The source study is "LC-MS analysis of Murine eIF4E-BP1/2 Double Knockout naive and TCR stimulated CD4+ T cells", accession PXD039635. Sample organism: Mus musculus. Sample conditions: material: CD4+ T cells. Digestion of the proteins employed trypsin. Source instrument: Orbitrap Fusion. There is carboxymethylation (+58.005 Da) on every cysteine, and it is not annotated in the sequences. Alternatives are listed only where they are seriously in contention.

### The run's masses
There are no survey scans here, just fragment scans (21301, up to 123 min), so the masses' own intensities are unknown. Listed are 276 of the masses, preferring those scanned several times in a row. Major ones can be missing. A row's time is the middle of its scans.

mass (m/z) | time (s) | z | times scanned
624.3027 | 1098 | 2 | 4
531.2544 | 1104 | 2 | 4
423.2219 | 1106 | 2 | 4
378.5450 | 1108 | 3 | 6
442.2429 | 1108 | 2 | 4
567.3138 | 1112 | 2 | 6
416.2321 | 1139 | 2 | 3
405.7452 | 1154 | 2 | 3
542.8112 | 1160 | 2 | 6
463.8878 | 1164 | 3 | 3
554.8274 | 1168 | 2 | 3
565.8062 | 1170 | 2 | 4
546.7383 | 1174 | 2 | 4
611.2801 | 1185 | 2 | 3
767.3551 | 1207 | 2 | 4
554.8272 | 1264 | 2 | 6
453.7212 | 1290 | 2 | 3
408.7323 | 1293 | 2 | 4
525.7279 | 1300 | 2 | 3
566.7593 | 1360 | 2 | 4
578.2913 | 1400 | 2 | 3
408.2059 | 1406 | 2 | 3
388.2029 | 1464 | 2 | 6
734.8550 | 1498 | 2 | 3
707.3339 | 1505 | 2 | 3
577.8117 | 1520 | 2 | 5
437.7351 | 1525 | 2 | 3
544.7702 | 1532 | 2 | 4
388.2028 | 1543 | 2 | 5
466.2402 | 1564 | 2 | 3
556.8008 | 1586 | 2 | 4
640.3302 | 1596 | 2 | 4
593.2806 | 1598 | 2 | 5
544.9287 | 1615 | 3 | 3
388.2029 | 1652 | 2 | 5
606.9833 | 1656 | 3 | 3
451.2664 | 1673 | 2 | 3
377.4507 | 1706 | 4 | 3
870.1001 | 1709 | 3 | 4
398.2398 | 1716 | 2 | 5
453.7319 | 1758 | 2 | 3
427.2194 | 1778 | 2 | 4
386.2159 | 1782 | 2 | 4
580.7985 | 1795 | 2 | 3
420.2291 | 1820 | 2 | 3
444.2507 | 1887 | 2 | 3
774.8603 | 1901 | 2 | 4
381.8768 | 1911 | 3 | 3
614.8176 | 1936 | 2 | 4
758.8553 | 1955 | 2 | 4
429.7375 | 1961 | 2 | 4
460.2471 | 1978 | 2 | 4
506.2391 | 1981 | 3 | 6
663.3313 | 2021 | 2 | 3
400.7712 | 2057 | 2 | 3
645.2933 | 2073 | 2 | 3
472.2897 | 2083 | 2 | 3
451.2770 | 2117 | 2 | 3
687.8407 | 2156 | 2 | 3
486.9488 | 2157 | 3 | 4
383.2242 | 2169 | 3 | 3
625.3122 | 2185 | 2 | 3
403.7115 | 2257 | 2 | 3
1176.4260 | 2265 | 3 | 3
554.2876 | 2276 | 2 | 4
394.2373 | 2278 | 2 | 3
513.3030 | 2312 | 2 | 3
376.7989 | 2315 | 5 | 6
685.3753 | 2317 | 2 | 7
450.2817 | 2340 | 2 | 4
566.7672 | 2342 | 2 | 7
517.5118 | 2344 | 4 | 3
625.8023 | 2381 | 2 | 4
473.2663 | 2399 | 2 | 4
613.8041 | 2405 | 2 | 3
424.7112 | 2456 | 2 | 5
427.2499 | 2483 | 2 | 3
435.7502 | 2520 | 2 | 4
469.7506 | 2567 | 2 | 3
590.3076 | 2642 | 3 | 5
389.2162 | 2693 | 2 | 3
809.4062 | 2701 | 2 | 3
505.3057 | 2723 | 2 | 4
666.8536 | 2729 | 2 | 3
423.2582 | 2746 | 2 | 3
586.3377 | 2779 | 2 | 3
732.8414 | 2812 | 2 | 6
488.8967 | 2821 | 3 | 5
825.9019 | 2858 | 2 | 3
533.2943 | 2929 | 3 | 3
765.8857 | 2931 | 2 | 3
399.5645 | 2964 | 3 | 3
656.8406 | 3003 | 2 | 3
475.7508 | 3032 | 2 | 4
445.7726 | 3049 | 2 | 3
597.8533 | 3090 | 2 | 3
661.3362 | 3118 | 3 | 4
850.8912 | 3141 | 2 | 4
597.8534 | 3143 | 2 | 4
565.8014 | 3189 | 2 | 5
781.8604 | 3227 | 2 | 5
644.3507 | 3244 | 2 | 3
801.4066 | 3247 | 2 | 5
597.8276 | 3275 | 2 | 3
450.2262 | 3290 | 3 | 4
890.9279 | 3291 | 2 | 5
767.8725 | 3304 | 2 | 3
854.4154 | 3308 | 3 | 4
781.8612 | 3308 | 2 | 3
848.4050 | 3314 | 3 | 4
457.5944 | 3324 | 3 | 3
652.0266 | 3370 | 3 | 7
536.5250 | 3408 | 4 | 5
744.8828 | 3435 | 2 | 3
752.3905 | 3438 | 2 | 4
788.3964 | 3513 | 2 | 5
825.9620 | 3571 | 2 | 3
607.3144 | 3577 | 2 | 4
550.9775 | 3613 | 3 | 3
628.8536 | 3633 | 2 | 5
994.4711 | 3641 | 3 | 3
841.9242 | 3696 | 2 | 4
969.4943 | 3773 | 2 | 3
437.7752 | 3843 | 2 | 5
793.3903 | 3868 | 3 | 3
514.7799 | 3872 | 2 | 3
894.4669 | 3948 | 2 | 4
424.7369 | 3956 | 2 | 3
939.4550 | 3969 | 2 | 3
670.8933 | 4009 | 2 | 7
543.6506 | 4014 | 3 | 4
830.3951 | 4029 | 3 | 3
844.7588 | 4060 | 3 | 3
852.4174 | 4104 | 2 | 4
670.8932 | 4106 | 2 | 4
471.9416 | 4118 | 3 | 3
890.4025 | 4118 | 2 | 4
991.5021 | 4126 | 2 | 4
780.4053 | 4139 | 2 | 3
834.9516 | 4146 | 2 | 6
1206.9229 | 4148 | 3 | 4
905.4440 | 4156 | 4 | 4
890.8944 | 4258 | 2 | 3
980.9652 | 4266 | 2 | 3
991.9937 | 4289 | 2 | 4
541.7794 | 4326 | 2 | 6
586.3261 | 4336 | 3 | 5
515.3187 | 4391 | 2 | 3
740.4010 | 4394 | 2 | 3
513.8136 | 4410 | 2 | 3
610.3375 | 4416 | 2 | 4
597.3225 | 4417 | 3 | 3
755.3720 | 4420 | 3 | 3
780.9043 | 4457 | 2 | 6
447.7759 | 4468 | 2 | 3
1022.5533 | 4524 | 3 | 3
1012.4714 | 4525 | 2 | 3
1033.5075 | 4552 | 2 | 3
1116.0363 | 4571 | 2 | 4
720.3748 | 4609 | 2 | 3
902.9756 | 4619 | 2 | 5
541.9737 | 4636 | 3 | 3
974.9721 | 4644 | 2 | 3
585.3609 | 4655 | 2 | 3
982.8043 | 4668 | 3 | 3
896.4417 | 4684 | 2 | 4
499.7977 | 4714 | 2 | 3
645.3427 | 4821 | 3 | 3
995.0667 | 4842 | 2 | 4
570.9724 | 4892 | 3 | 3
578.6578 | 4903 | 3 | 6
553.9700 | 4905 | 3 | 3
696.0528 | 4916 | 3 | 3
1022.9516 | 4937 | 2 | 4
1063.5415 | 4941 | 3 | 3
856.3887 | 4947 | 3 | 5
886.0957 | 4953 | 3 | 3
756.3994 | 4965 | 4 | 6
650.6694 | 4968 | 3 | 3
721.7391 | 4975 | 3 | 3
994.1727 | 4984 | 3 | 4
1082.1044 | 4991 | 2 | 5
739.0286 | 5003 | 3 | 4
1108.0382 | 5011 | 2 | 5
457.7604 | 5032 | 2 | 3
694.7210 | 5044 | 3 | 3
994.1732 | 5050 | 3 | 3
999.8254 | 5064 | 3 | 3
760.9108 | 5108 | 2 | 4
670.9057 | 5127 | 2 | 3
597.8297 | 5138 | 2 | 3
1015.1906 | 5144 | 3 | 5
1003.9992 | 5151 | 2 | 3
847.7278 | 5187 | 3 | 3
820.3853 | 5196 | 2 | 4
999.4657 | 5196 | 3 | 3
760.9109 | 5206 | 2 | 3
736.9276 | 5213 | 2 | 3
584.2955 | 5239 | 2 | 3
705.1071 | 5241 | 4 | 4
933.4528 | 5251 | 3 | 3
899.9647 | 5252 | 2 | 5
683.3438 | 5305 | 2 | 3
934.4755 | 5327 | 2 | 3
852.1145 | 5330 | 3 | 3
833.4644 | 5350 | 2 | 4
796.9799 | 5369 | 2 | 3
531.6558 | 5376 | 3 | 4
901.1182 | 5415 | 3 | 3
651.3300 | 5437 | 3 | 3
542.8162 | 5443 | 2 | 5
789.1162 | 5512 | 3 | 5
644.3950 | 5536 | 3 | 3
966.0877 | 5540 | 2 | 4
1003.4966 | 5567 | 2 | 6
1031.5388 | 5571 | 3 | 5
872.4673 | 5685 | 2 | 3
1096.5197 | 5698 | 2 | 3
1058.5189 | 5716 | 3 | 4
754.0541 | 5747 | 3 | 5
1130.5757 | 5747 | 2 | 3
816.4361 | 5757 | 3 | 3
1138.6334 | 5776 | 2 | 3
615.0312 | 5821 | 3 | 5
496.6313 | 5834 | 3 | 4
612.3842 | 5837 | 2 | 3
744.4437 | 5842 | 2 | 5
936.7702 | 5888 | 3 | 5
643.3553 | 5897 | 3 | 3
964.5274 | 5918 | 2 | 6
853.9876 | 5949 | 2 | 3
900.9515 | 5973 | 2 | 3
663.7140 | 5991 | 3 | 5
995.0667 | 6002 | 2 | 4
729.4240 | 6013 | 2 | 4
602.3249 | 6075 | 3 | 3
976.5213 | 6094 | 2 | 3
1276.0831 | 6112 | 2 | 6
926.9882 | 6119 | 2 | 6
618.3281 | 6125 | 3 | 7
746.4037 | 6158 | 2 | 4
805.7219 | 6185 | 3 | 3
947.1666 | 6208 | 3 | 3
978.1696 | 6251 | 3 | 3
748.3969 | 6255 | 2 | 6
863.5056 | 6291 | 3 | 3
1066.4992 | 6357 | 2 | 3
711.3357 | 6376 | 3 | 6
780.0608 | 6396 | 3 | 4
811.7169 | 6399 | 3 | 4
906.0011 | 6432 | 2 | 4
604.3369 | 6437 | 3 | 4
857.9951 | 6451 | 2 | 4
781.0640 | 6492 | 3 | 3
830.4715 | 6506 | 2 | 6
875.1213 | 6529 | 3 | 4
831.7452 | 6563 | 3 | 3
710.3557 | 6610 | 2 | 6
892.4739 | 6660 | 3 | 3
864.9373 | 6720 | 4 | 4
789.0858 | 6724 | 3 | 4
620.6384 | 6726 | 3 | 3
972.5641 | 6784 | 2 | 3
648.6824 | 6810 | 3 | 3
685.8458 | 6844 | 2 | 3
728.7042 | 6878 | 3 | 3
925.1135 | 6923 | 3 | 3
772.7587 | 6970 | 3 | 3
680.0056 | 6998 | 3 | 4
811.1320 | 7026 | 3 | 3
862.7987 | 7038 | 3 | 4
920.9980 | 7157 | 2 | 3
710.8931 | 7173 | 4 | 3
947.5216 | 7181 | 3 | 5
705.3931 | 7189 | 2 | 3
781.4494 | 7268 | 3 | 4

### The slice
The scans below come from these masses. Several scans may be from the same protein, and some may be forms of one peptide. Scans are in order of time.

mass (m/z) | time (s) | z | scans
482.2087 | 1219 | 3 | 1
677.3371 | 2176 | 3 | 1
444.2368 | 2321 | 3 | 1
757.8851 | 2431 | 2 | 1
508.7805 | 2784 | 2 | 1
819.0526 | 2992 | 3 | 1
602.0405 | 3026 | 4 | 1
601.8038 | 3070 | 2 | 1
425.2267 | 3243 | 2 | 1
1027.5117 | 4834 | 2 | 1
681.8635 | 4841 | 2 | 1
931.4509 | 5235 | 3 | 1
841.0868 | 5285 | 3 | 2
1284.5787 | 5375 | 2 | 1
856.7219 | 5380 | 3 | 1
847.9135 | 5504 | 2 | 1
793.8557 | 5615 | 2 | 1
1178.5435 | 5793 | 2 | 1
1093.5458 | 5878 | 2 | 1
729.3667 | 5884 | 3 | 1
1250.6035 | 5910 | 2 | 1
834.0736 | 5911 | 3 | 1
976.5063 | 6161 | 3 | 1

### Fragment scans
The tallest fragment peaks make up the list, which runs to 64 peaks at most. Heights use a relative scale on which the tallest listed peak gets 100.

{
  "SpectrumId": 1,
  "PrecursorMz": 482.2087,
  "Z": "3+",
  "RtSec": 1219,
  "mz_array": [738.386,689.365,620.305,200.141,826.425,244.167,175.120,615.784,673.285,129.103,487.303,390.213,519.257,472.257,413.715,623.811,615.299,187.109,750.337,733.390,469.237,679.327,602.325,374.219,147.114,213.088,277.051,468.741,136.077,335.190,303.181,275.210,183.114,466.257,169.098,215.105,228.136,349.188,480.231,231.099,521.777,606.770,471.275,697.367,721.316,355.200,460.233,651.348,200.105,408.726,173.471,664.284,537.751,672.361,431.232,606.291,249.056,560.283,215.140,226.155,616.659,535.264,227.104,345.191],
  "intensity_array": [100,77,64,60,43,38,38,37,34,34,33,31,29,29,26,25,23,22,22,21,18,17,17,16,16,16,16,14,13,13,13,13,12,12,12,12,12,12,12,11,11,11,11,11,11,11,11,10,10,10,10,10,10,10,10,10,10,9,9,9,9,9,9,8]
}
Peak annotations: y1 (175.120) | a2 (187.109) | b2 (215.105) | y2 (303.181) | y6^2 (345.191) | y3 (374.219) | y7^2 (413.715) | y8-H2O^2 (468.741) | y8-NH3^2 (469.237) | y4 (487.303) | y9^2 (535.264) | y5 (602.325) | y10-H2O^2 (606.770) | y11-H2O^2 (664.284) | y11^2 (673.285) | y6 (689.365) | y7 (826.425)
Call: VDCDQHSDIAQR (confident, 99%)
Source protein: Endoplasmic reticulum resident protein 44 (Erp44, Q9D1Q6)

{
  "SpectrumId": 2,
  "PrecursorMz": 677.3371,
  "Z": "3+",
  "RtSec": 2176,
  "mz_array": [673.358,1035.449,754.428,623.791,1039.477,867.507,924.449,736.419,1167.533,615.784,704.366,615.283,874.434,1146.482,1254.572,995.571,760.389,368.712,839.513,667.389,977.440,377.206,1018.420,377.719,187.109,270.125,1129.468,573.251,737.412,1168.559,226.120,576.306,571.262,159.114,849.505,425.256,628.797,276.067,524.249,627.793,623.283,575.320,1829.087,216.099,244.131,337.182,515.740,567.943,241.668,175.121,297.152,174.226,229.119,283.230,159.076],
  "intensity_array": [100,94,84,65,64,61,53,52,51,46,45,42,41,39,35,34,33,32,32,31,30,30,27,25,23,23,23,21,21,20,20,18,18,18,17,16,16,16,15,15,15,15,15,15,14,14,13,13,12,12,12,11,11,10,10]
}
Peak annotations: y4-H2O^2 (244.131) | internal CN (276.067) | y6^2 (337.182) | b7-H2O^2 (368.712) | y3 (377.206) | b7^2 (377.719) | b8-H2O^2 (425.256) | y10-H2O^2 (573.251) | y5 (576.306) | b6 (667.389) | y6 (673.358) | b7-H2O (736.419) | b7 (754.428) | y7 (760.389) | a8 (839.513) | b8-H2O (849.505) | b8 (867.507) | y8 (874.434) | b9 (995.571) | y9-NH3 (1018.420) | y9 (1035.449) | y10-NH3 (1146.482)
Call: QRPLTASLQCNSPAQTEK (confident, 99%)
Source protein: CGG triplet repeat-binding protein 1 (Cggbp1, Q8BHG9)
Probable second peptide in the scan: VSGADGYETEGIR [z=2] - y1 (175.121) | b2 (187.109) | y5 (575.320) | y6 (704.366) | y8 (924.449) | y9 (1039.477) | y11 (1167.533) | y12 (1254.572)

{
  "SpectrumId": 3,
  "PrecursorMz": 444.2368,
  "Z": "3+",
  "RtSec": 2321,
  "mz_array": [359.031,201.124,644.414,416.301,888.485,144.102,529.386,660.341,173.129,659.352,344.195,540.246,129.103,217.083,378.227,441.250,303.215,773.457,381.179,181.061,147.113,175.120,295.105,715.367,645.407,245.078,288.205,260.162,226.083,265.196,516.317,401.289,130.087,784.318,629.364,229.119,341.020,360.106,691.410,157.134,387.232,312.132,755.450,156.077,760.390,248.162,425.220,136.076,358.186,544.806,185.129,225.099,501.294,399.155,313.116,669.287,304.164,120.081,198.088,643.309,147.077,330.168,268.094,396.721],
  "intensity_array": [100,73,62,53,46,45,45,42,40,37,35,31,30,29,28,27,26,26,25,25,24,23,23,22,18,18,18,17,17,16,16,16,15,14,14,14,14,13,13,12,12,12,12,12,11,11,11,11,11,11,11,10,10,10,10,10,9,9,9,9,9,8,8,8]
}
Peak annotations: y1-H2O (129.103) | y1-NH3 (130.087) | y1 (147.113) | b2-H2O (225.099) | b2-NH3 (226.083) | y4^2 (265.196) | y2 (303.215) | b3-H2O (312.132) | b3-NH3 (313.116) | internal DED (360.106) | y6-H2O^2 (378.227) | y6^2 (387.232) | y3 (416.301) | b4-H2O (425.220) | y8^2 (501.294) | y4 (529.386) | b5-H2O (540.246) | y9^2 (544.806) | y5 (644.414) | b6-H2O (669.287) | y6-H2O (755.450) | y6 (773.457) | b7-H2O (784.318) | y7 (888.485)
Call: QNSLDEDLIRK (confident, 99%)
Source protein: Ubiquitin-like modifier-activating enzyme 1 (Uba1, Q02053)

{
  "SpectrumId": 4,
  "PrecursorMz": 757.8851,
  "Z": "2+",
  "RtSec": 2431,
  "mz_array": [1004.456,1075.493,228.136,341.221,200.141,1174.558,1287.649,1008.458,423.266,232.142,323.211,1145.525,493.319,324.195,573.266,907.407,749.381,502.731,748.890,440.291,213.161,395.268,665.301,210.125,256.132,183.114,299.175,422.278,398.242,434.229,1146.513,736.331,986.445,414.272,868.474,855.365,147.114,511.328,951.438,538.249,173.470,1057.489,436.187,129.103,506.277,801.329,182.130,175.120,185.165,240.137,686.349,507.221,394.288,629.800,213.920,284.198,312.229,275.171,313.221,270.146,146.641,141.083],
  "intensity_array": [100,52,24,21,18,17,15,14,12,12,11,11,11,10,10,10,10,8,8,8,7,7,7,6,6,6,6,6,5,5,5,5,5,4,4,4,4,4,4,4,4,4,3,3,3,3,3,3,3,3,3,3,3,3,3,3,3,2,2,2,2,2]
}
Peak annotations: y1-H2O (129.103) | y1 (147.114) | internal VL-CO (185.165) | a2 (200.141) | b2-H2O (210.125) | internal VL (213.161) | b2 (228.136) | y3 (275.171) | internal LVA (284.198) | internal VLV (312.229) | b3-H2O (323.211) | b3-NH3 (324.195) | b3 (341.221) | b4-H2O (422.278) | b4-NH3 (423.266) | y4 (436.187) | b4 (440.291) | b5-H2O (493.319) | y11^2 (502.731) | y5 (507.221) | b5 (511.328) | y12^2 (538.249) | y7 (665.301) | y8 (736.331) | parent-H2O^2 (748.890) | parent-NH3^2 (749.381) | y10 (907.407) | y11-H2O (986.445) | y11 (1004.456) | y12-H2O (1057.489) | y12 (1075.493) | y13 (1174.558) | y14 (1287.649)
Call: QVLVAPGNAGTACAGK (confident, 99%)
Source protein: Trifunctional purine biosynthetic protein adenosine-3 (Gart, Q64737)

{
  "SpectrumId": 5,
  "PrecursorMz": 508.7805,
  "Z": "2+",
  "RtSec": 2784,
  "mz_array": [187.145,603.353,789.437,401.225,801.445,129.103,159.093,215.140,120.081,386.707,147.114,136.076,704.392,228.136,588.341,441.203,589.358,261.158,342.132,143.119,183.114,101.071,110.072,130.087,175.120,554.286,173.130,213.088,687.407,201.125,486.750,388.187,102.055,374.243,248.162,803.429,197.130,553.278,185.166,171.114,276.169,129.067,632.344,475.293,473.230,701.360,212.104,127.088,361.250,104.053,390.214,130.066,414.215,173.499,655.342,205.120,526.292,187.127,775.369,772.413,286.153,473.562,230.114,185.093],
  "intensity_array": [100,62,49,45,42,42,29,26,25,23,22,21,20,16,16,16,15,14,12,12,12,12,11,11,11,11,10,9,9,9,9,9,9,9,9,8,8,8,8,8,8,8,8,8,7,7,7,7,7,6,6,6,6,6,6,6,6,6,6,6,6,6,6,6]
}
Peak annotations: a2 (101.071) | b2 (129.067) | y1-H2O (129.103) | y1-NH3 (130.087) | y1 (147.114) | immonium W (159.093) | internal GAT-H2O (212.104) | b3 (228.136) | internal GAT (230.114) | y2 (261.158) | y3 (374.243) | y7-NH3^2 (386.707) | b4 (414.215) | y4 (475.293) | y6 (603.353) | y7-NH3 (772.413) | y7 (789.437)
Call: GAVWGATLNK (confident, 99%)
Source protein: Serine-threonine kinase receptor-associated protein (Strap, Q9Z1Z2)
Probable second peptide in the scan: TLPDEVLTK [z=2] - b2 (215.140) | y2 (248.162) | y3 (361.250) | y5 (589.358) | y6 (704.392) | y7 (801.445)

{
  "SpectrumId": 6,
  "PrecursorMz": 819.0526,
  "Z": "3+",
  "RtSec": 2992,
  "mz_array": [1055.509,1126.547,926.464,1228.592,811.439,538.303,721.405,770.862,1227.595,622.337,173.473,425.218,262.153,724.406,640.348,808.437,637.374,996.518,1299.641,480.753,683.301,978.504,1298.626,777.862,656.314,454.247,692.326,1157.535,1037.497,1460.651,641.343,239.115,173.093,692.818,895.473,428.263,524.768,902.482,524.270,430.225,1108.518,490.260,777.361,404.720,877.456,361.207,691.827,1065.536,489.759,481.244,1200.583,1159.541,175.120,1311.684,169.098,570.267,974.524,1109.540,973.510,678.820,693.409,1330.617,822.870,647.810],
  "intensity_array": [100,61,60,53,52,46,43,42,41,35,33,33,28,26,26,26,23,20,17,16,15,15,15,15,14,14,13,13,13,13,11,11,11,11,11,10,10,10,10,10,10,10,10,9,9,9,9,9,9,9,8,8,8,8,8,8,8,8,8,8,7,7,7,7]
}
Peak annotations: internal PA (169.098) | internal AT (173.093) | y1 (175.120) | y2 (262.153) | b7^2 (361.207) | b8^2 (404.720) | y3 (425.218) | b4 (454.247) | b10-H2O^2 (489.759) | b10-H2O^2 13C (490.260) | y4 (538.303) | b11-H2O^2 (570.267) | b6 (622.337) | y5 (637.374) | b13-H2O^2 (656.314) | b14-H2O^2 (691.827) | b14-NH3^2 (692.326) | a7 (693.409) | b7 (721.405) | y6 (724.406) | b8 (808.437) | y7 (811.439) | b16^2 (822.870) | b9-H2O (877.456) | b9 (895.473) | y8 (926.464) | b10-H2O (978.504) | b10 (996.518) | y9-H2O (1037.497) | y9 (1055.509) | y10 (1126.547) | b11 (1157.535) | y11 (1227.595) | y11 13C (1228.592) | y12 (1298.626)
Call: ERPAPAVSSTCATAEDSSVLYSR (confident, 98%)
Source protein: Bifunctional glutamate/proline--tRNA ligase (Eprs1, Q8CGC7)

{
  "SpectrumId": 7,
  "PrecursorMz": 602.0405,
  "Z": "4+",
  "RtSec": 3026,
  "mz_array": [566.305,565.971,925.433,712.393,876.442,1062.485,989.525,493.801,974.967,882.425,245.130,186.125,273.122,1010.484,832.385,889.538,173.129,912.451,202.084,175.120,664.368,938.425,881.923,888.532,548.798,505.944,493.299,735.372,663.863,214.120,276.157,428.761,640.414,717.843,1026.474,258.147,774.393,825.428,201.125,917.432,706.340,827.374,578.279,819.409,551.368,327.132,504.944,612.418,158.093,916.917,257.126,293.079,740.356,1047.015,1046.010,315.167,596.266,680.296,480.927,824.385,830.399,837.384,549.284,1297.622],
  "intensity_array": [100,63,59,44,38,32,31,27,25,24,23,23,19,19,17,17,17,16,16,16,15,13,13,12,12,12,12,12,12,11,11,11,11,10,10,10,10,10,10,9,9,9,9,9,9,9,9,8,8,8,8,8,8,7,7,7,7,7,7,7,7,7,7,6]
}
Peak annotations: a2 (173.129) | b2 (201.125) | internal NAA (257.126) | y2-H2O (258.147) | internal SNA (273.122) | y2 (276.157) | b3 (315.167) | y5 (680.296) | y12^2 (717.843) | y6 (827.374) | y14^2 (832.385) | y15^2 (881.923) | y15^2 13C (882.425) | y16-NH3^2 (916.917) | y16^2 (925.433) | y17^2 (974.967) | y18^2 (1010.484) | y8 (1026.474) | y19^2 (1046.010) | y11 (1297.622)
Call: ISNAAVSVNDHSALAQFCKDEK (confident, 99%)
Source protein: Trifunctional purine biosynthetic protein adenosine-3 (Gart, Q64737)
Probable second peptide in the scan: NVIGLQMGTNR [z=2] - y1 (175.120) | b2 (214.120) | y5 (578.279) | y6 (706.340) | y8 (876.442) | y9 (989.525)

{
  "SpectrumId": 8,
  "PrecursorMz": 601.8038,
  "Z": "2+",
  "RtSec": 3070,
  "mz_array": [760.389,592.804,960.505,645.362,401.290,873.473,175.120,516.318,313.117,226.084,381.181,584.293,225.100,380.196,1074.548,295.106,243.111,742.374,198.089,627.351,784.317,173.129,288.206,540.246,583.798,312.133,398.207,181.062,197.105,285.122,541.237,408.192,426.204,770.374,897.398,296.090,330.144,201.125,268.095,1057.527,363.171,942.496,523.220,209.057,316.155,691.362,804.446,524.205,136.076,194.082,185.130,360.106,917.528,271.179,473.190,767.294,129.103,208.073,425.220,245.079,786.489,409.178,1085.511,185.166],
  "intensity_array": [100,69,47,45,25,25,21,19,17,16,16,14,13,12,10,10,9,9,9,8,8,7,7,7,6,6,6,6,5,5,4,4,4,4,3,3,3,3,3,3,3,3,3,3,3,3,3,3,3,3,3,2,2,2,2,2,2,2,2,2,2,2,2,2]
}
Against scan 3, this peptide measures about 128.10 Da lighter. Moved by the same mass: that scan's y2 to 175.120 (y1 here), y3 to 288.206 (y2 here), y4 to 401.290 (y3 here), y5 to 516.318 (y4 here), y6 to 645.362 (y5 here).
Peak annotations: internal SL-CO (173.129) | y1 (175.120) | internal SL (201.125) | b2-H2O (225.100) | b2-NH3 (226.084) | b2 (243.111) | internal DE (245.079) | y2-NH3 (271.179) | y2 (288.206) | b3-H2O (312.133) | b3-NH3 (313.117) | internal SLD (316.155) | b3 (330.144) | internal DED (360.106) | y3 (401.290) | b4-H2O (425.220) | b4-NH3 (426.204) | internal LDED (473.190) | y4 (516.318) | b5-H2O (540.246) | parent-H2O^2 (592.804) | y5-H2O (627.351) | y5 (645.362) | y6-H2O (742.374) | y6 (760.389) | b7-H2O (784.317) | y7 (873.473) | b8-H2O (897.398) | y8-H2O (942.496) | y8 (960.505) | y9-NH3 (1057.527) | y9 (1074.548)
Call: QNSLDEDLIR (confident, 99%)
Source protein: Ubiquitin-like modifier-activating enzyme 1 (Uba1, Q02053)

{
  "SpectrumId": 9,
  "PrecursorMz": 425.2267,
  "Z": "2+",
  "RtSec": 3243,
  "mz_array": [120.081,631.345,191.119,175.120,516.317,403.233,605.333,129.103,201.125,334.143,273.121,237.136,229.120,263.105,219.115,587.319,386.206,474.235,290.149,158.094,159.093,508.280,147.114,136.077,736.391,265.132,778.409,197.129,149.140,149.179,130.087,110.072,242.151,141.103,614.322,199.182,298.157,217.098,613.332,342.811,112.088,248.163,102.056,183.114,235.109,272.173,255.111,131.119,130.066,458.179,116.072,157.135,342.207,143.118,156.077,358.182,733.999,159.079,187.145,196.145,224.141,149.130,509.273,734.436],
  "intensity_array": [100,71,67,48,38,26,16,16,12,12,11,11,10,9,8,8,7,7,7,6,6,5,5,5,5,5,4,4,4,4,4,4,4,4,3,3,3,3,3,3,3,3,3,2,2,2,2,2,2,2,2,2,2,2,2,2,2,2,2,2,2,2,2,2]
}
Peak annotations: immonium R-NH3 (112.088) | immonium F (120.081) | y1-NH3 (158.094) | y1 (175.120) | a2 (191.119) | internal DI-CO (201.125) | b2 (219.115) | internal DI (229.120) | internal FD-CO (235.109) | internal FD (263.105) | y2-NH3 (273.121) | y2 (290.149) | b3 (334.143) | internal DII (342.207) | y3-NH3 (386.206) | y3 (403.233) | y4 (516.317) | y5-H2O (613.332) | y5-NH3 (614.322) | y5 (631.345) | y6 (778.409)
Call: AFDIIDR (confident, 99%)
Source protein: Nuclear pore complex protein Nup93 (Nup93, Q8BJ71)

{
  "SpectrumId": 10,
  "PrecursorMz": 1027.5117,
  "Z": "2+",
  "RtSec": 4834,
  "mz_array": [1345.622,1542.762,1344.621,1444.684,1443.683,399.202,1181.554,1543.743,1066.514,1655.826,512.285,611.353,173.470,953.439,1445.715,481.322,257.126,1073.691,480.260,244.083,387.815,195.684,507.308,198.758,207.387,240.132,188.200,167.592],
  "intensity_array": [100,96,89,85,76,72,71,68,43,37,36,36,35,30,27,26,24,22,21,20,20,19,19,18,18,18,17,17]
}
Peak annotations: b3 (257.126) | b5 (399.202) | y4 (480.260) | b6 (512.285) | b7 (611.353) | y8 (953.439) | y9 (1066.514) | y10 (1181.554) | y11 (1344.621) | y11 13C (1345.622) | y12 (1443.683) | y12 13C (1444.684) | b14 (1445.715) | y13 (1542.762) | y14 (1655.826)
Call: GAQAAIVVYDITNEESFAR (confident, 99%)
Source protein: Ras-related protein Rab-5A (Rab5a, Q9CQD1)

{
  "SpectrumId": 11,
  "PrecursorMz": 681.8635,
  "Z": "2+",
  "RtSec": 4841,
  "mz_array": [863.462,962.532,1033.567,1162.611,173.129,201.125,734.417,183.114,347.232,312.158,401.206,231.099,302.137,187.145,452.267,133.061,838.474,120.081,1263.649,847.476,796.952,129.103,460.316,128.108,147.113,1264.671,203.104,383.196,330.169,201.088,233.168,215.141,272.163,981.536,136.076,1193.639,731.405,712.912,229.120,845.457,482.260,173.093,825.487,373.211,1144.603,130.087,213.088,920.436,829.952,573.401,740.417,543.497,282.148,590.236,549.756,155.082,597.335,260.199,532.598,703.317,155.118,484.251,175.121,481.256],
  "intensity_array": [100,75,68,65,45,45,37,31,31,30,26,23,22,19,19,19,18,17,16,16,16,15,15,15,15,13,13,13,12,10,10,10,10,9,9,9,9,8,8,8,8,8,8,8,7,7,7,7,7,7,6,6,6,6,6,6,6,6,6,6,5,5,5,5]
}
Peak annotations: y1-H2O (129.103) | y1-NH3 (130.087) | y1 (147.113) | internal EA-CO (173.093) | a2 (173.129) | b2-H2O (183.114) | internal EA (201.088) | b2 (201.125) | internal TE-CO (203.104) | internal TE-H2O (213.088) | internal VE (229.120) | internal TE (231.099) | y2 (260.199) | internal TEA (302.137) | b3-H2O (312.158) | b3 (330.169) | y3 (347.232) | a4 (373.211) | b4-H2O (383.196) | b4 (401.206) | y4 (460.316) | b5-H2O (482.260) | y5 (573.401) | y6 (734.417) | y7-H2O (845.457) | y7 (863.462) | y8 (962.532) | y9 (1033.567) | y10-H2O (1144.603) | y10 (1162.611) | y11 (1263.649)
Call: VTEAVECLLSLK (confident, 99%)
Source protein: Bifunctional glutamate/proline--tRNA ligase (Eprs1, Q8CGC7)

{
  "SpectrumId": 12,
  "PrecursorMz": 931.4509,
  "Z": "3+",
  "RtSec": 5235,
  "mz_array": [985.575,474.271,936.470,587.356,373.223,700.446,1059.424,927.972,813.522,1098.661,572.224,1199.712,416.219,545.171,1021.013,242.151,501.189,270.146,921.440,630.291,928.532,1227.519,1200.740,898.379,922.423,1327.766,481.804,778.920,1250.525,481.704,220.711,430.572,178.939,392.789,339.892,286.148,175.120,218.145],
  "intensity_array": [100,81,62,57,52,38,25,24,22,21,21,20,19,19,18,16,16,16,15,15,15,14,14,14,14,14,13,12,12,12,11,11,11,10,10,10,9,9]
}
Peak annotations: y1 (175.120) | internal LQ (242.151) | b3-H2O (270.146) | y3 (373.223) | b4 (416.219) | y4 (474.271) | internal PGGCGD (545.171) | y5 (587.356) | y6 (700.446) | y7 (813.522) | b9 (921.440) | y18^2 (936.470) | y9 (985.575) | y10 (1098.661) | y11 (1199.712) | y12 (1327.766)
Call: SSLQYSSPAPGGCGDQTLGDLLLTPTR (confident, 99%)
Source protein: Trifunctional purine biosynthetic protein adenosine-3 (Gart, Q64737)

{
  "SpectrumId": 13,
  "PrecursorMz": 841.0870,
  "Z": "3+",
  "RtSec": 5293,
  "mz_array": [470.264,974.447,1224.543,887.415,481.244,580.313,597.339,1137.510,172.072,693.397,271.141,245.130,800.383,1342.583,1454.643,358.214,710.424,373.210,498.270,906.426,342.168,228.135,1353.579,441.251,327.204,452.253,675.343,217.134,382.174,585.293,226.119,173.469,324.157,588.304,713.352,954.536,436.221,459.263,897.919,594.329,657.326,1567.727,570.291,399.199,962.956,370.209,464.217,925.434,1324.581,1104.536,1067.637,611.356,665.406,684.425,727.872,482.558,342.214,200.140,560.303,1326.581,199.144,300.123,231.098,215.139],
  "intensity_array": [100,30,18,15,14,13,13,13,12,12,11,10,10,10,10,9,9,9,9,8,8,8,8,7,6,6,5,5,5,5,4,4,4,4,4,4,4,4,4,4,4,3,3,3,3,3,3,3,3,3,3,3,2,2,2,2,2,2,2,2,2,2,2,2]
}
Peak annotations: b2 (172.072) | internal VV (199.144) | internal VQ-CO (200.140) | internal LT (215.139) | internal PF-CO (217.134) | internal VQ (228.135) | internal TE (231.098) | internal PF (245.130) | b3 (271.141) | internal PPE (324.157) | internal VQV (327.204) | internal IPF (358.214) | y3 (373.210) | b4-NH3 (382.174) | b4 (399.199) | internal NVQV (441.251) | y4-H2O (452.253) | internal PFLT (459.263) | y4 (470.264) | b5-NH3 (481.244) | b5 (498.270) | b6-NH3 (580.313) | y5 (585.293) | internal PFLTE (588.304) | b6 (597.339) | internal PFLTES (675.343) | b7-NH3 (693.397) | b7 (710.424) | y6 (713.352) | y7 (800.383) | y8 (887.415) | y16-NH3^2 (897.919) | y16^2 (906.426) | b9 (954.536) | y17^2 (962.956) | y9 (974.447) | b10 (1067.637) | y10 (1137.510) | y11 (1224.543) | y12 (1353.579) | y13 (1454.643) | y14 (1567.727)
Call: GNVQVVIPFLTESYSSSQDPPEK (confident, 99%)
Source protein: Ubiquitin-like modifier-activating enzyme 1 (Uba1, Q02053)

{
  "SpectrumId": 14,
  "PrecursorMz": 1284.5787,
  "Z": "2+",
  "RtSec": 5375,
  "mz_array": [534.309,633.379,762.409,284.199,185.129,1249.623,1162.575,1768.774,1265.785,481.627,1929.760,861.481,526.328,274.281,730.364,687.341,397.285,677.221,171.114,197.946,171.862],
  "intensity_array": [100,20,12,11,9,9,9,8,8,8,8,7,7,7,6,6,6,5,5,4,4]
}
Peak annotations: b2 (185.129) | b3 (284.199) | b4 (397.285) | b5 (526.328) | y4 (534.309) | y5 (633.379) | y6 (762.409) | y7 (861.481) | y10 (1162.575) | y11 (1249.623) | y15 (1768.774) | y16 (1929.760)
Call: ALVLELCCNDESGEDVEVPYVR (confident, 99%)
Source protein: Ubiquitin-like modifier-activating enzyme 1 (Uba1, Q02053)

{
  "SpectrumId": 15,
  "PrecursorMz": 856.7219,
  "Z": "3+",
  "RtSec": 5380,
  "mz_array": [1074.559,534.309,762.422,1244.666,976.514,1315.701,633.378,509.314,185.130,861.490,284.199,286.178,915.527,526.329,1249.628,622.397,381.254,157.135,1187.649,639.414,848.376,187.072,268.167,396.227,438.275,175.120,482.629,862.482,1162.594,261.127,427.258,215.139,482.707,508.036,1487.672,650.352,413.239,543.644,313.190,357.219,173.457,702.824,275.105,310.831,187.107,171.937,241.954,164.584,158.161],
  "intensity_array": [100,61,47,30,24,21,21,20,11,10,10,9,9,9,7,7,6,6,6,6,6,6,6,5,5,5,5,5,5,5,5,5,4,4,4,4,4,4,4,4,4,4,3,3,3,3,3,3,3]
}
Same neutral mass as scan 14, at another charge and at about the same time. The peaks in common include that scan's b3, b5, y4, y5, y6, y7, y10 and y11.
Peak annotations: a2 (157.135) | y1 (175.120) | b2 (185.130) | internal GE (187.072) | internal PY (261.127) | b3 (284.199) | b5 (526.329) | y4 (534.309) | y5 (633.378) | b6 (639.414) | y6 (762.422) | y7 (861.490) | y8 (976.514) | y10 (1162.594) | y11 (1249.628)
Call: ALVLELCCNDESGEDVEVPYVR (confident, 99%)
Source protein: Ubiquitin-like modifier-activating enzyme 1 (Uba1, Q02053)
Probable second peptide in the scan: AITIAGIPQSIIECVK [z=2] - b3 (286.178) | y9 (1074.559) | y10 (1187.649) | y11 (1244.666) | y12 (1315.701)

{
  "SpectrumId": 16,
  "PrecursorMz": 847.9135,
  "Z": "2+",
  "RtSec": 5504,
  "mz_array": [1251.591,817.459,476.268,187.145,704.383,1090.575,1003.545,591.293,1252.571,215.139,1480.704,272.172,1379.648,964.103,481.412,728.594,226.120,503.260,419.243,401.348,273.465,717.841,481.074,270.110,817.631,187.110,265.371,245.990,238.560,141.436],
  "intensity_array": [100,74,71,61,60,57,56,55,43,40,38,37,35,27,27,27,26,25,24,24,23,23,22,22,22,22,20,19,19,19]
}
Peak annotations: a2 (187.145) | b2 (215.139) | y2 (272.172) | y3 (419.243) | y4 (476.268) | y5 (591.293) | y6 (704.383) | y7 (817.459) | y8 (1003.545) | y9 (1090.575) | y10 (1251.591) | y11 (1379.648) | y12 (1480.704)
Call: TLTQCSWLLDGFPR (confident, 99%)
Source protein: GTP:AMP phosphotransferase AK3, mitochondrial (Ak3, Q9WTP7)

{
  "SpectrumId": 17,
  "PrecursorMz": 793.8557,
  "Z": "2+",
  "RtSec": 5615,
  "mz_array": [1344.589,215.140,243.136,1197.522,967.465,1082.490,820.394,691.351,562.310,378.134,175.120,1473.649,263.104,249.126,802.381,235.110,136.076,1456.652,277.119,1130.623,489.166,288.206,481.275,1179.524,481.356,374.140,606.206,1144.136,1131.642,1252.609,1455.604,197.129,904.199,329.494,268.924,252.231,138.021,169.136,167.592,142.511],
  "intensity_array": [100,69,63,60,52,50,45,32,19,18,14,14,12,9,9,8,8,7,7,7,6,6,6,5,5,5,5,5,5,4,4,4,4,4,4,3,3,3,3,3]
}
Peak annotations: y1 (175.120) | a2 (215.140) | internal FD-CO (235.110) | b2 (243.136) | internal EF-CO (249.126) | internal FD (263.104) | internal EF (277.119) | y2 (288.206) | internal FDD (378.134) | y4 (562.310) | y5 (691.351) | y6-H2O (802.381) | y6 (820.394) | y7 (967.465) | y8 (1082.490) | y9 (1197.522) | y10 (1344.589)
Call: IEFDDFEECLLR (confident, 99%)
Source protein: NADH dehydrogenase [ubiquinone] iron-sulfur protein 5 (Ndufs5, Q99LY9)

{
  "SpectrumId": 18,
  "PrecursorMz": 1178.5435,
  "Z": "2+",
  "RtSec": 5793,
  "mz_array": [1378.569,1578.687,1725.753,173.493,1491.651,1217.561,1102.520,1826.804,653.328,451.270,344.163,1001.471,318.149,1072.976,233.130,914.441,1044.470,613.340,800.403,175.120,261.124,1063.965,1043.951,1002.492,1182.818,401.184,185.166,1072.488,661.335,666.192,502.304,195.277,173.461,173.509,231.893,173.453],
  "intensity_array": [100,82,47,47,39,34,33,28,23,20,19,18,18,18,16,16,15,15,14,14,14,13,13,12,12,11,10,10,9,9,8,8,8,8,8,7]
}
Peak annotations: y1 (175.120) | a2 (185.166) | internal PY-CO (233.130) | internal PY (261.124) | internal GPY (318.149) | y3 (451.270) | b6-H2O (613.340) | y5 (653.328) | y6 (800.403) | y7 (914.441) | y8 (1001.471) | y17^2 (1043.951) | y18-NH3^2 (1063.965) | y9 (1102.520) | y10 (1217.561) | y11 (1378.569) | y12 (1491.651) | y13 (1578.687) | y14 (1725.753) | y15 (1826.804)
Call: VLGPYTFSICDTSNFSDYIR (confident, 99%)
Source protein: Ubiquitin-like modifier-activating enzyme 1 (Uba1, Q02053)

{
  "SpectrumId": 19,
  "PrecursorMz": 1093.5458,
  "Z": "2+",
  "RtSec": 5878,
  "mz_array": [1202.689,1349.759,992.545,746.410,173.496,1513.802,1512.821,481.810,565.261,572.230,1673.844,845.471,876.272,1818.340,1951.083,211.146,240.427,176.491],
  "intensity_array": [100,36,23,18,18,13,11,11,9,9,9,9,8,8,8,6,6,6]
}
Peak annotations: internal PI (211.146) | y7 (746.410) | y8 (845.471) | y9 (992.545) | y11 (1202.689) | y12 (1349.759) | y13 (1512.821) | y14 (1673.844)
Call: LGVENCYFPIFVSQAALEK (fairly confident, 90%)
Source protein: Bifunctional glutamate/proline--tRNA ligase (Eprs1, Q8CGC7)

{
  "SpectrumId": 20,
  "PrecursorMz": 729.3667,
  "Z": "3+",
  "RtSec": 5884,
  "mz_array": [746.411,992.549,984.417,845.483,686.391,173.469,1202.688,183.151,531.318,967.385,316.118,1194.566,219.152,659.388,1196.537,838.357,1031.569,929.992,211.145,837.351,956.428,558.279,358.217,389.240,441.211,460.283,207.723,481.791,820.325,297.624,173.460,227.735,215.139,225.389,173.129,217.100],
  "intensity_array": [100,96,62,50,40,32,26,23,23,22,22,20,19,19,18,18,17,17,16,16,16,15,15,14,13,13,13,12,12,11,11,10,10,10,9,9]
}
The same neutral mass as scan 19, in a different charge state and at about the same time. The peaks in common include scan 19's y7, y8, y9 and y11.
Peak annotations: internal PI-CO (183.151) | internal PI (211.145) | internal FPI (358.217) | y3 (389.240) | y4 (460.283) | y5 (531.318) | y6 (659.388) | y7 (746.411) | b7-NH3 (820.325) | b7 (837.351) | y8 (845.483) | a8 (956.428) | b8-NH3 (967.385) | b8 (984.417) | y9 (992.549) | b10 (1194.566) | y11 (1202.688)
Call: LGVENCYFPIFVSQAALEK (fairly confident, 90%)
Source protein: Bifunctional glutamate/proline--tRNA ligase (Eprs1, Q8CGC7)

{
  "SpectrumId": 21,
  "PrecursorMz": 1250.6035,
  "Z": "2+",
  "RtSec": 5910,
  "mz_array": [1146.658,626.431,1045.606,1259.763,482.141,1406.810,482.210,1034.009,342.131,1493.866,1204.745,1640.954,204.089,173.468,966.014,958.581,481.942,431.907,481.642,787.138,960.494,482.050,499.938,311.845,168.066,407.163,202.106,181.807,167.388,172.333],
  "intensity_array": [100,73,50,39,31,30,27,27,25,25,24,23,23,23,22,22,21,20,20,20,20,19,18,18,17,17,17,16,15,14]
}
Peak annotations: internal PED (342.131) | y6 (626.431) | y9 (958.581) | y19^2 (1034.009) | y10 (1045.606) | y11 (1146.658) | y12 (1259.763) | y13 (1406.810) | y14 (1493.866)
Call: AFTNPEDACSFITSANFPALVVK (fairly confident, 90%)
Source protein: Trifunctional purine biosynthetic protein adenosine-3 (Gart, Q64737)

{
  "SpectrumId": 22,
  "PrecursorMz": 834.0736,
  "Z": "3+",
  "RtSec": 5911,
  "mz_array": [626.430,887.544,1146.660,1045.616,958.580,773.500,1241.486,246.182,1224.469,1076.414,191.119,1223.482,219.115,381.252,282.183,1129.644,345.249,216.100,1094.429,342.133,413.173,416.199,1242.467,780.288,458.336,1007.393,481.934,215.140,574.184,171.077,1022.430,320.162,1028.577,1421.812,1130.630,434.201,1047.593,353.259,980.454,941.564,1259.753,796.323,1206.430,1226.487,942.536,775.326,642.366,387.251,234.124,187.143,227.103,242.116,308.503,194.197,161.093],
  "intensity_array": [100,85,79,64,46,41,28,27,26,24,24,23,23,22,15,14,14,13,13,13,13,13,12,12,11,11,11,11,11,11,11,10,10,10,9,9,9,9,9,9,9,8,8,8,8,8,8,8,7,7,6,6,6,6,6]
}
The same neutral mass as scan 21, in a different charge state and at about the same time. Shared peaks include that scan's y6, y9, y10, y11 and y12.
Peak annotations: a2 (191.119) | internal IT (215.140) | internal TN (216.100) | b2 (219.115) | internal PE (227.103) | y2 (246.182) | internal PAL (282.183) | b3 (320.162) | internal PED (342.133) | y3 (345.249) | internal PALV (381.252) | y7^2 (387.251) | internal PEDA (413.173) | b4-H2O (416.199) | b4 (434.201) | y4 (458.336) | internal PEDAC (574.184) | y6 (626.430) | y7 (773.500) | b7 (775.326) | y8 (887.544) | y9-NH3 (941.564) | y9 (958.580) | b9 (1007.393) | y10-NH3 (1028.577) | y10 (1045.616) | b10-H2O (1076.414) | b10 (1094.429) | y11-NH3 (1129.644) | y11 (1146.660) | b11-H2O (1223.482) | b11-NH3 (1224.469) | b11 (1241.486) | y12 (1259.753)
Call: AFTNPEDACSFITSANFPALVVK (confident, 99%)
Source protein: Trifunctional purine biosynthetic protein adenosine-3 (Gart, Q64737)

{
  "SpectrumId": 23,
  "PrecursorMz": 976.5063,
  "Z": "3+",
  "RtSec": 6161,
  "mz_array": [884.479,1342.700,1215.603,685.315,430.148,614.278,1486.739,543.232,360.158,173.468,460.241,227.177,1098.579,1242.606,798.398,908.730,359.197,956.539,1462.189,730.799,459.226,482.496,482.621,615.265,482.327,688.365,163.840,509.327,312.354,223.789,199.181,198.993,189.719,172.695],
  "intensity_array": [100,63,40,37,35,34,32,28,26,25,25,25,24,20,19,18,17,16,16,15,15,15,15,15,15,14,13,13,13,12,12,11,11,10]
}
Peak annotations: a2 (199.181) | b2 (227.177) | y3 (359.197) | internal PFD (360.158) | internal PFDV (459.226) | y4 (460.241) | y6 (688.365) | y8 (884.479) | y10 (1098.579) | b11 (1215.603) | y12 (1342.700) | y14 (1486.739)
Call: LLVQFQDEGGQLLGSPFDVPVDITPDK (fairly confident, 90%)
Source protein: Notchless protein homolog 1 (Nle1, Q8VEJ4)

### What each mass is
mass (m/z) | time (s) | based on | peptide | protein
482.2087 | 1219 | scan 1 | VDCDQHSDIAQR | Erp44
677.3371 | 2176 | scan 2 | QRPLTASLQCNSPAQTEK | Cggbp1
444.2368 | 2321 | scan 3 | QNSLDEDLIRK | Uba1
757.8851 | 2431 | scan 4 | QVLVAPGNAGTACAGK | Gart
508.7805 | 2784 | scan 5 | GAVWGATLNK | Strap
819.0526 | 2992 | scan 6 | ERPAPAVSSTCATAEDSSVLYSR | Eprs1
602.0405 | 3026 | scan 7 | ISNAAVSVNDHSALAQFCKDEK | Gart
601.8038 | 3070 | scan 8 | QNSLDEDLIR | Uba1
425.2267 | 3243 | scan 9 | AFDIIDR | Nup93
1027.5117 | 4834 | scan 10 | GAQAAIVVYDITNEESFAR | Rab5a
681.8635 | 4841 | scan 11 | VTEAVECLLSLK | Eprs1
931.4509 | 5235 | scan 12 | SSLQYSSPAPGGCGDQTLGDLLLTPTR | Gart
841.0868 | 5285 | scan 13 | GNVQVVIPFLTESYSSSQDPPEK | Uba1
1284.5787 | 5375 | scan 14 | ALVLELCCNDESGEDVEVPYVR | Uba1
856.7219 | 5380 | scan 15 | ALVLELCCNDESGEDVEVPYVR | Uba1
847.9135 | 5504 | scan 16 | TLTQCSWLLDGFPR | Ak3
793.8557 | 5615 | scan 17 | IEFDDFEECLLR | Ndufs5
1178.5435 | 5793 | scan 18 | VLGPYTFSICDTSNFSDYIR | Uba1
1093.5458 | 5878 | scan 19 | LGVENCYFPIFVSQAALEK | Eprs1
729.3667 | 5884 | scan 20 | LGVENCYFPIFVSQAALEK | Eprs1
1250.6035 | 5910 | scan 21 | AFTNPEDACSFITSANFPALVVK | Gart
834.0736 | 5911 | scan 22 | AFTNPEDACSFITSANFPALVVK | Gart
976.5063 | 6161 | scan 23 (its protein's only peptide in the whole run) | LLVQFQDEGGQLLGSPFDVPVDITPDK | Nle1 (rests on one peptide)

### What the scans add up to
- Scans 3, 8, 13, 14, 15 and 18: 5 peptides of Ubiquitin-like modifier-activating enzyme 1 (Uba1, Q02053). These scans cover residues 269-288, 375-385, 605-627 and 1033-1054 of its 1058 residues.
- Scans 4, 7, 12, 21 and 22: 4 peptides of Trifunctional purine biosynthetic protein adenosine-3 (Gart, Q64737). These scans cover residues 29-66, 126-148 and 634-660 of its 1010 residues.
- Scans 6, 11, 19 and 20: 3 peptides of Bifunctional glutamate/proline--tRNA ligase (Eprs1, Q8CGC7). These scans cover residues 734-756, 850-861 and 1071-1089 of its 1512 residues.